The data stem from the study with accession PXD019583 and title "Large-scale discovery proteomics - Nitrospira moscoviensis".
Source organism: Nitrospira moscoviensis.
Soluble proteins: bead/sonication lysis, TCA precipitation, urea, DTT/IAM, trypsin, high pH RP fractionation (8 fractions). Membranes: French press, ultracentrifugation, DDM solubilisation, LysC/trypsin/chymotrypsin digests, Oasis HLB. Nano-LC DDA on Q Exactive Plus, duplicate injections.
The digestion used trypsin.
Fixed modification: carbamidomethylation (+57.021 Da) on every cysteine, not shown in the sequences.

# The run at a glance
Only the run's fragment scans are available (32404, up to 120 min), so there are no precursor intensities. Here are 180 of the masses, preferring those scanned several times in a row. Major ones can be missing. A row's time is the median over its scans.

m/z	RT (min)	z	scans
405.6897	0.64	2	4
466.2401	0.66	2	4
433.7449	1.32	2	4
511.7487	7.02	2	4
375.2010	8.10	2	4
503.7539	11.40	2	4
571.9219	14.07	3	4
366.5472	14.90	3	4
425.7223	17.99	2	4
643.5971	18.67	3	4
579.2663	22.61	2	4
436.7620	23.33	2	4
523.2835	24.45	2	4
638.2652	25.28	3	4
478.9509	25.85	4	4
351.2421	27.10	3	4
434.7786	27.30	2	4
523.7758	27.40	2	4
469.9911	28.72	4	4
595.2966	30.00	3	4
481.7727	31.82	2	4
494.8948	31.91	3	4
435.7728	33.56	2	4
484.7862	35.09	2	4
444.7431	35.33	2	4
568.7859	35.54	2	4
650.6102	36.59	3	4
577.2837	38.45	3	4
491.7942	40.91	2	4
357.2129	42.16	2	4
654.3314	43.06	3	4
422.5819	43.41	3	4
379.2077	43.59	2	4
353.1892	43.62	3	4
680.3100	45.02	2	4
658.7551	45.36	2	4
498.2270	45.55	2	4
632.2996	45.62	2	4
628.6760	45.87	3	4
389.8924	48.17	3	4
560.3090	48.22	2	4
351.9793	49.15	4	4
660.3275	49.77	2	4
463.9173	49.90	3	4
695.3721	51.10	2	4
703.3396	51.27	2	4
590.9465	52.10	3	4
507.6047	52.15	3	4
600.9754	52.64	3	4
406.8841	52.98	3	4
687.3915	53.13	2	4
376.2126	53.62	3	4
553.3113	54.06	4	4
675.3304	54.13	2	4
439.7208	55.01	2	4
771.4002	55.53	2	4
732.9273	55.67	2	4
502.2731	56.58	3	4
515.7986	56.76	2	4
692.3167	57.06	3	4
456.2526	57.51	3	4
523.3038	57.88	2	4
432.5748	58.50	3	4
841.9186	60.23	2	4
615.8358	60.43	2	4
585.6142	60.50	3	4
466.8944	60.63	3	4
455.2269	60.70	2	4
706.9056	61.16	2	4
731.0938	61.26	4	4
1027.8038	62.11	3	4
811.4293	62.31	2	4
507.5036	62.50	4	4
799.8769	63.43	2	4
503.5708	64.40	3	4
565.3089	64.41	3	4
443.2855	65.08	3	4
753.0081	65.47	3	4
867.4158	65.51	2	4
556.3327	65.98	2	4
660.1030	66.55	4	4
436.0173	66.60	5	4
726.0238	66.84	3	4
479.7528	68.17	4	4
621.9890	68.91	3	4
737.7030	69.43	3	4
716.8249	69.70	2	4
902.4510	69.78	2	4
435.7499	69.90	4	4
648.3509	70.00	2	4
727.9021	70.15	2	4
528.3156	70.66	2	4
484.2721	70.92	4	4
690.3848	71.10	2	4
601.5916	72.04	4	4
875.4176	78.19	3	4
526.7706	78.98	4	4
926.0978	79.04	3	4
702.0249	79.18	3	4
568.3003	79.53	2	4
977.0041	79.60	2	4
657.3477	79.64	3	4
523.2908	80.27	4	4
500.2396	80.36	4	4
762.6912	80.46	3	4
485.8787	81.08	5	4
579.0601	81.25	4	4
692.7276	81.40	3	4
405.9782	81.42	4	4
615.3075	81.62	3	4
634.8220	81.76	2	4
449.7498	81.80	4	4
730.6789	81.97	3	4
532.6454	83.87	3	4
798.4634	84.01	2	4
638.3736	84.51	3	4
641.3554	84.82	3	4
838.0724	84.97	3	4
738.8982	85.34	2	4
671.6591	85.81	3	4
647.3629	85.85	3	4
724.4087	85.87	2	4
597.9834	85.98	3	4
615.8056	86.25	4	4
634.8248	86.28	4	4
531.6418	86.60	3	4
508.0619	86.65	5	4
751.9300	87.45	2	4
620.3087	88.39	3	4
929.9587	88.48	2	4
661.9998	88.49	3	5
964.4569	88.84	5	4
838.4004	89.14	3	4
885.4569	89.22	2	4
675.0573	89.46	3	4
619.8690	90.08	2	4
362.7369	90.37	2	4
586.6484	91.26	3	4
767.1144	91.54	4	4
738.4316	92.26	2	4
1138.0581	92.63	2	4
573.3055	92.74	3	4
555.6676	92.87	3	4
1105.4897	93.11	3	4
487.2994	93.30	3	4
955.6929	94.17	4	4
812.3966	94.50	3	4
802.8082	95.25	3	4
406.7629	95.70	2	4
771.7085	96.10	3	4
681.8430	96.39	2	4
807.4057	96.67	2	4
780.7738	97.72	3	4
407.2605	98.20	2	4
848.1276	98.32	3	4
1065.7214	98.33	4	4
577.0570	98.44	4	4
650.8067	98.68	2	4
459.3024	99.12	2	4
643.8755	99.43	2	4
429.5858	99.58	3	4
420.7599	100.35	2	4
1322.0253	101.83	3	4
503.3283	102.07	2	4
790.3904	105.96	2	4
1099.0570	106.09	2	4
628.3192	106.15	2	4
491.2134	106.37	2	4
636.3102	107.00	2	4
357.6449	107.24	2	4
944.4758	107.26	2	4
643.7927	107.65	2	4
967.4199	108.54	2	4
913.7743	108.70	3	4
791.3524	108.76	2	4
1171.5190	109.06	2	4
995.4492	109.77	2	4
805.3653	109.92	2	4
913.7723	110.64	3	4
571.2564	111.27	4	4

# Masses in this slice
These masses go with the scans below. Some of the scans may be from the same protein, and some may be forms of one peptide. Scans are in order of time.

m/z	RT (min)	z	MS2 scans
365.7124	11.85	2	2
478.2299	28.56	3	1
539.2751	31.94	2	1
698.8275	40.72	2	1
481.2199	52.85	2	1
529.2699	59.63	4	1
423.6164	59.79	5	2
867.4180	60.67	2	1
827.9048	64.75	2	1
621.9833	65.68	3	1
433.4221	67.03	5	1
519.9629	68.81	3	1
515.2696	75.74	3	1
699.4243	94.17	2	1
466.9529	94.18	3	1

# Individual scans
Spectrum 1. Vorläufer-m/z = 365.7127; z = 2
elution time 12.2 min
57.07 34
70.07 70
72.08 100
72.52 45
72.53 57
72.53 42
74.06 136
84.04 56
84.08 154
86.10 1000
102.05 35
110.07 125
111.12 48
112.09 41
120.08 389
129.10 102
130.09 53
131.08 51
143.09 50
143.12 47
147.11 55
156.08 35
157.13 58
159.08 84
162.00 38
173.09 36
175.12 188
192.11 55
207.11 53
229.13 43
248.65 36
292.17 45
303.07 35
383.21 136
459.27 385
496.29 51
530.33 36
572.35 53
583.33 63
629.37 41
Top hit: TGIGGVAR, probability 99%
Source protein: Glycoside hydrolase 15-related protein (NITMOv2_4215, A0A0K2GIA9)
What each peak is: 175.12 [y1] | 459.27 [y5] | 572.35 [y6] | 629.37 [y7] | 159.08 [b2] | 229.13 [y2-NH3] | 74.06 [a1] | 131.08 [a2] | 72.08 [V immonium] | 86.10 [L/I immonium] | 112.09 [R-NH3 immonium]

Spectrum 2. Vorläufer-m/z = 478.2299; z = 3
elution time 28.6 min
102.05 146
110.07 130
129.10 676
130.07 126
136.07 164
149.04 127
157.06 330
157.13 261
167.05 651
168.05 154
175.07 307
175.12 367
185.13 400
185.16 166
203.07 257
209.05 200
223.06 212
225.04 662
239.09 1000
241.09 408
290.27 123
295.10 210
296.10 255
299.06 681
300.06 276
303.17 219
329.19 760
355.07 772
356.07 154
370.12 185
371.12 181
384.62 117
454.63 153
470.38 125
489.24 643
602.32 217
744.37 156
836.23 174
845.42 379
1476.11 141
Top hit: SDEGAKGWIGEQR, probability 99%
Source protein: Uncharacterized protein (NITMOv2_1429, A0A0K2GA59)
What each peak is: 175.12 [y1] | 303.17 [y2] | 489.24 [y4] | 602.32 [y5] | 845.42 [y7] | 203.07 [b2] | 371.12 [b4-H2O] | 175.07 [a2] | 102.05 [E immonium]

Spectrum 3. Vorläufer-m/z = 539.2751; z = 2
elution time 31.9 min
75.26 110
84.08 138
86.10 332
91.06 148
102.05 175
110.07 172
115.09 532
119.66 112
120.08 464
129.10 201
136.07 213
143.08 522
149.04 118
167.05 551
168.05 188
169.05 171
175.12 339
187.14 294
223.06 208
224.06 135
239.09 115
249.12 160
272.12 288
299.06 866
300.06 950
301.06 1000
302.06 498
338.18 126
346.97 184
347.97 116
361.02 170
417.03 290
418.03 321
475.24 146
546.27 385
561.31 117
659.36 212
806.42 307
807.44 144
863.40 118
Top hit: AAEFLAHYR, probability 99%
Source protein: Glycoside hydrolase 15-related protein (NITMOv2_4215, A0A0K2GIA9)
What each peak is: 175.12 [y1] | 338.18 [y2] | 475.24 [y3] | 546.27 [y4] | 659.36 [y5] | 806.42 [y6] | 143.08 [b2] | 272.12 [b3] | 115.09 [a2] | 86.10 [L/I immonium] | 102.05 [E immonium] | 110.07 [H immonium] | 120.08 [F immonium] | 136.07 [Y immonium]

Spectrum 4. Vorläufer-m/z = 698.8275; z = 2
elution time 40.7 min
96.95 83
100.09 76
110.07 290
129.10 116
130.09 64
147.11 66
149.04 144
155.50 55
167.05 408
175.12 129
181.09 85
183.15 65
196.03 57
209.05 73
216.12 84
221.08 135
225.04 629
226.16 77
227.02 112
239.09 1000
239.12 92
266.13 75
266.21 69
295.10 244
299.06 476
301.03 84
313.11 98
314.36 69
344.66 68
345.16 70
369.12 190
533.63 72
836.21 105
Top hit: no reliable match

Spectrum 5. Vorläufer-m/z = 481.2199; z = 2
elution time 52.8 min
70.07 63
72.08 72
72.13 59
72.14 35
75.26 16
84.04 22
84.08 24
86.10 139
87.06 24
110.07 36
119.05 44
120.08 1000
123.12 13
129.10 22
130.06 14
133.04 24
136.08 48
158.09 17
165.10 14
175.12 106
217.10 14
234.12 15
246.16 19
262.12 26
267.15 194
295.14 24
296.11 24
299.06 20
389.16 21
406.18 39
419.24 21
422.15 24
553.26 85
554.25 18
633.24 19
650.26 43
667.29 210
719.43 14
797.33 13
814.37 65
Top hit: FFNFCAR, probability 99%
Source protein: Glycoside hydrolase 15-related protein (NITMOv2_4215, A0A0K2GIA9)
What each peak is: 175.12 [y1] | 246.16 [y2] | 406.18 [y3] | 553.26 [y4] | 667.29 [y5] | 814.37 [y6] | 295.14 [b2] | 158.09 [y1-NH3] | 389.16 [y3-NH3] | 650.26 [y5-NH3] | 797.33 [y6-NH3] | 267.15 [a2] | 234.12 [int. FN-CO] | 262.12 [int. FN] | 422.15 [int. NFC] | 87.06 [N immonium] | 120.08 [F immonium] | 133.04 [C(cam) immonium]

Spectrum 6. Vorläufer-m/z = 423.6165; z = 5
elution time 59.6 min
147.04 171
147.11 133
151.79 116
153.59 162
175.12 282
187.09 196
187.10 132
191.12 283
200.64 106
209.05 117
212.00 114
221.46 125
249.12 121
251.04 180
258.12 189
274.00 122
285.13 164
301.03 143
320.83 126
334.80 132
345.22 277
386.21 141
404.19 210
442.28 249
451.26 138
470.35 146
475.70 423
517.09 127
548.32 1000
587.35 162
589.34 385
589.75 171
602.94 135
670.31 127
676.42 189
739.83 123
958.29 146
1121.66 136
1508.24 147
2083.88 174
Top hit: HFEHFHDVEFIKPLYR, probability 90%
Source protein: Glycoside hydrolase 15-related protein (NITMOv2_4215, A0A0K2GIA9)
What each peak is: 175.12 [y1] | 451.26 [y3] | 548.32 [y4] | 676.42 [y5] | 285.13 [b2] | 475.70 [b7++] | 589.75 [b9++]

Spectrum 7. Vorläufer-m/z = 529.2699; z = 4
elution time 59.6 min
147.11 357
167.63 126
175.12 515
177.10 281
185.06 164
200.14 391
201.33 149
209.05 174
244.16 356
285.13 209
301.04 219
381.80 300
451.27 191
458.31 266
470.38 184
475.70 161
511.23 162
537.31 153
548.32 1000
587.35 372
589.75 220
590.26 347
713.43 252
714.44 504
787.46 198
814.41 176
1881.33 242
Same neutral mass as scan 6, at another charge and at about the same time. Shared peaks include scan 6's b2, b7++, b9++, y1, y3 and y4.
Top hit: HFEHFHDVEFIKPLYR, probability 90%
Source protein: Glycoside hydrolase 15-related protein (NITMOv2_4215, A0A0K2GIA9)
What each peak is: 175.12 [y1] | 451.27 [y3] | 548.32 [y4] | 285.13 [b2] | 475.70 [b7++] | 589.75 [b9++]

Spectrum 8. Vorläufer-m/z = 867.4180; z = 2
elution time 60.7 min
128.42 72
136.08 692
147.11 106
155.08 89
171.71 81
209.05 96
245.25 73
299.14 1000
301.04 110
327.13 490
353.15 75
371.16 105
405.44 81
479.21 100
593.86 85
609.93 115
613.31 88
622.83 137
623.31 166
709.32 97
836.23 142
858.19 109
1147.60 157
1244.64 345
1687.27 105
Top hit: YYYPGTDLQNASLTK, probability 90%
Source protein: Putative Amidase enhancer protein LytB (NITMOv2_0864, A0A0K2G8W1)
What each peak is: 147.11 [y1] | 1147.60 [y11] | 1244.64 [y12] | 622.83 [y12++] | 327.13 [b2] | 299.14 [a2] | 155.08 [int. PG] | 136.08 [Y immonium]

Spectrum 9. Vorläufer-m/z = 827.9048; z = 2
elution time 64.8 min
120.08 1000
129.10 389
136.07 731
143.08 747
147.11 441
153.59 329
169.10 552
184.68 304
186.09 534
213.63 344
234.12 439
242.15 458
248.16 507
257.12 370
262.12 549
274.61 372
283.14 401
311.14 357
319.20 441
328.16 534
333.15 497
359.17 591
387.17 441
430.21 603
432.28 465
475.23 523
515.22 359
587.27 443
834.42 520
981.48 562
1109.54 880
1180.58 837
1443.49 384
Top hit: AAANFAGAFGETDLATK, probability 99%
Source protein: Glycoside hydrolase 15-related protein (NITMOv2_4215, A0A0K2GIA9)
What each peak is: 147.11 [y1] | 248.16 [y2] | 319.20 [y3] | 432.28 [y4] | 834.42 [y8] | 981.48 [y9] | 1109.54 [y11] | 1180.58 [y12] | 143.08 [b2] | 328.16 [b4] | 475.23 [b5] | 129.10 [y1-H2O] | 311.14 [b4-NH3] | 186.09 [int. AN] | 234.12 [int. NF-CO] | 257.12 [int. AAN] | 262.12 [int. NF] | 333.15 [int. ANF] | 120.08 [F immonium]

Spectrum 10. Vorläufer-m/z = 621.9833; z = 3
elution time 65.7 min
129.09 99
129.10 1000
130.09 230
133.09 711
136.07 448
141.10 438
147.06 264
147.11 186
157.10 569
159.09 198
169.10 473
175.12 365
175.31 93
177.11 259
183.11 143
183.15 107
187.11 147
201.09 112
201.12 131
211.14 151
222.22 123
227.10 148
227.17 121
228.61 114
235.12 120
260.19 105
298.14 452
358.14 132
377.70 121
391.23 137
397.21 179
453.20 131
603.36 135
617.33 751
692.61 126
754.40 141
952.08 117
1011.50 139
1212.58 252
Top hit: GVVPAEVNSAWHPEMLK, probability 99%
Source protein: Putative Amidase enhancer protein LytB (NITMOv2_0864, A0A0K2G8W1)
What each peak is: 147.11 [y1] | 260.19 [y2] | 391.23 [y3] | 617.33 [y5] | 377.70 [y6++] | 1011.50 [y8] | 1212.58 [y10] | 157.10 [b2] | 130.09 [y1-NH3] | 129.10 [a2] | 298.14 [int. PAE] | 358.14 [int. PEM] | 159.09 [W immonium]

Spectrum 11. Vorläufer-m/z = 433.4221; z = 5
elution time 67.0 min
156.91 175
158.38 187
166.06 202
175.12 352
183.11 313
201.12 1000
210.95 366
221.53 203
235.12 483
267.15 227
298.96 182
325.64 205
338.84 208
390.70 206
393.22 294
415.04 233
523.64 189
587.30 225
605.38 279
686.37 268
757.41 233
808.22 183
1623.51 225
Top hit: DLFFPHVGLENHAVGHAFR, probability 90%
Source protein: Glycoside hydrolase 15-related protein (NITMOv2_4215, A0A0K2GIA9)
What each peak is: 175.12 [y1] | 393.22 [y3] | 587.30 [y5] | 686.37 [y6] | 757.41 [y7] | 201.12 [a2]

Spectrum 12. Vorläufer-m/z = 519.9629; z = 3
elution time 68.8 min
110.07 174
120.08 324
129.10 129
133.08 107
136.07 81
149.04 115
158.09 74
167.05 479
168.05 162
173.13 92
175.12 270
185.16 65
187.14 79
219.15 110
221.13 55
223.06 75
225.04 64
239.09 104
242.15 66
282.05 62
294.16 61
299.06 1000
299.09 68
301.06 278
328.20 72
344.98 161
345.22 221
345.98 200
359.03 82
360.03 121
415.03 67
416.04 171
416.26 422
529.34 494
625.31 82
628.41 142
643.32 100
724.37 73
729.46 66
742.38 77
Top hit: GVHTFTVSTVIAGLR, probability 99%
Source protein: Glycoside hydrolase 15-related protein (NITMOv2_4215, A0A0K2GIA9)
What each peak is: 175.12 [y1] | 345.22 [y3] | 416.26 [y4] | 529.34 [y5] | 628.41 [y6] | 729.46 [y7] | 294.16 [b3] | 643.32 [b6] | 742.38 [b7] | 158.09 [y1-NH3] | 328.20 [y3-NH3] | 625.31 [b6-H2O] | 724.37 [b7-H2O] | 129.10 [a2] | 242.15 [int. IAG] | 110.07 [H immonium] | 120.08 [F immonium]

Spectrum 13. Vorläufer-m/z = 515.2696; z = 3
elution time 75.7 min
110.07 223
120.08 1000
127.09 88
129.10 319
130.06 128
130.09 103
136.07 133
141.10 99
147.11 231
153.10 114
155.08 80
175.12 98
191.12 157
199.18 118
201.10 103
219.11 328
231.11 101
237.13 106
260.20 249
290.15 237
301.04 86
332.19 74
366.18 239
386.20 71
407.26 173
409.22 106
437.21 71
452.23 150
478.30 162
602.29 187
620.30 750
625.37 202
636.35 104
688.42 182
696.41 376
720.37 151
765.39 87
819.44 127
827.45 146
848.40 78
Top hit: KAESFGPMAFAFIK, probability 99%
Source protein: Uncharacterized protein (NITMOv2_1981, A0A0K2GBS0)
What each peak is: 147.11 [y1] | 260.20 [y2] | 407.26 [y3] | 478.30 [y4] | 625.37 [y5] | 696.41 [y6] | 827.45 [y7] | 620.30 [b6] | 848.40 [b8] | 129.10 [y1-H2O] | 130.09 [y1-NH3] | 602.29 [b6-H2O] | 127.09 [int. GP-CO] | 155.08 [int. GP] | 191.12 [int. AF-CO] | 219.11 [int. AF] | 290.15 [int. AFA] | 332.19 [int. AFI] | 366.18 [int. FAF] | 120.08 [F immonium]

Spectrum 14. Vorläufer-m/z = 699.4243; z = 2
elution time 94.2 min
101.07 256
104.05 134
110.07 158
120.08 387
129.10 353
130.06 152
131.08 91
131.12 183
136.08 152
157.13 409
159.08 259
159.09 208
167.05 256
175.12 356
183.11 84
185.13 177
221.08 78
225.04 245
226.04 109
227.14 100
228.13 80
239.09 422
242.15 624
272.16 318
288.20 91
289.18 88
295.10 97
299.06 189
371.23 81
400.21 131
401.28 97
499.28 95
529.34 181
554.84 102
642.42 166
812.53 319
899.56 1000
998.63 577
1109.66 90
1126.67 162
Top hit: SALQVSGLIQLLR, probability 99%
Source protein: Putative Amidase enhancer protein LytB (NITMOv2_0864, A0A0K2G8W1)
What each peak is: 175.12 [y1] | 288.20 [y2] | 401.28 [y3] | 529.34 [y4] | 642.42 [y5] | 812.53 [y7] | 899.56 [y8] | 998.63 [y9] | 159.08 [b2] | 272.16 [b3] | 400.21 [b4] | 499.28 [b5] | 1109.66 [y10-NH3] | 554.84 [y10-H2O++] | 131.08 [a2] | 157.13 [int. AL-CO] | 185.13 [int. AL] | 228.13 [int. QV] | 242.15 [int. LQ] | 371.23 [int. SGLI] | 101.07 [Q immonium]

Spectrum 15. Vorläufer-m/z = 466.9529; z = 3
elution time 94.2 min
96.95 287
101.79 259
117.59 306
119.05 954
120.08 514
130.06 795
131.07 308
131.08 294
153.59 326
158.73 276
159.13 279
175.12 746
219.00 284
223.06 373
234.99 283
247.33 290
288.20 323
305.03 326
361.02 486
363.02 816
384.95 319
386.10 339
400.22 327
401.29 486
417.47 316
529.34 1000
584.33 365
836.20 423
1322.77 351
Top hit: SALQVSGLIQLLR at M+1, probability 90%
Source protein: Putative Amidase enhancer protein LytB (NITMOv2_0864, A0A0K2G8W1)
What each peak is: 175.12 [y1] | 288.20 [y2] | 401.29 [y3] | 529.34 [y4] | 400.22 [b4] | 131.08 [a2]

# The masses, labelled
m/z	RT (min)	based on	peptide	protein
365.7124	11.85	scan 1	TGIGGVAR	Glycoside hydrolase 15-related protein (A0A0K2GIA9)
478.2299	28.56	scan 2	SDEGAKGWIGEQR	Uncharacterized protein (A0A0K2GA59)
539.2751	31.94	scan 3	AAEFLAHYR	Glycoside hydrolase 15-related protein (A0A0K2GIA9)
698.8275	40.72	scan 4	not assigned	-
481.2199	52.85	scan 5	FFNFCAR	Glycoside hydrolase 15-related protein (A0A0K2GIA9)
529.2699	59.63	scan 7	HFEHFHDVEFIKPLYR	Glycoside hydrolase 15-related protein (A0A0K2GIA9)
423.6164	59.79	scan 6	HFEHFHDVEFIKPLYR	Glycoside hydrolase 15-related protein (A0A0K2GIA9)
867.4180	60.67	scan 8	YYYPGTDLQNASLTK	Putative Amidase enhancer protein LytB (A0A0K2G8W1)
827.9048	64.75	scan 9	AAANFAGAFGETDLATK	Glycoside hydrolase 15-related protein (A0A0K2GIA9)
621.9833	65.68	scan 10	GVVPAEVNSAWHPEMLK	Putative Amidase enhancer protein LytB (A0A0K2G8W1)
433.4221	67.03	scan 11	DLFFPHVGLENHAVGHAFR	Glycoside hydrolase 15-related protein (A0A0K2GIA9)
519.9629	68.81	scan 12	GVHTFTVSTVIAGLR	Glycoside hydrolase 15-related protein (A0A0K2GIA9)
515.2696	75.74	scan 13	KAESFGPMAFAFIK	Uncharacterized protein (A0A0K2GBS0)
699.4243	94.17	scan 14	SALQVSGLIQLLR	Putative Amidase enhancer protein LytB (A0A0K2G8W1)
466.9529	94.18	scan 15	SALQVSGLIQLLR at M+1	Putative Amidase enhancer protein LytB (A0A0K2G8W1)

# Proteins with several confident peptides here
- Scans 1, 3, 5, 6, 7, 9, 11 and 12: 7 peptides of Glycoside hydrolase 15-related protein (NITMOv2_4215, A0A0K2GIA9). These scans cover residues 48-66, 358-364, 414-429, 435-443, 462-493 and 570-577 of its 690 residues.
- Scans 8, 10, 14 and 15: 3 peptides of Putative Amidase enhancer protein LytB (NITMOv2_0864, A0A0K2G8W1). These scans cover residues 119-131, 150-166 and 383-397 of its 406 residues.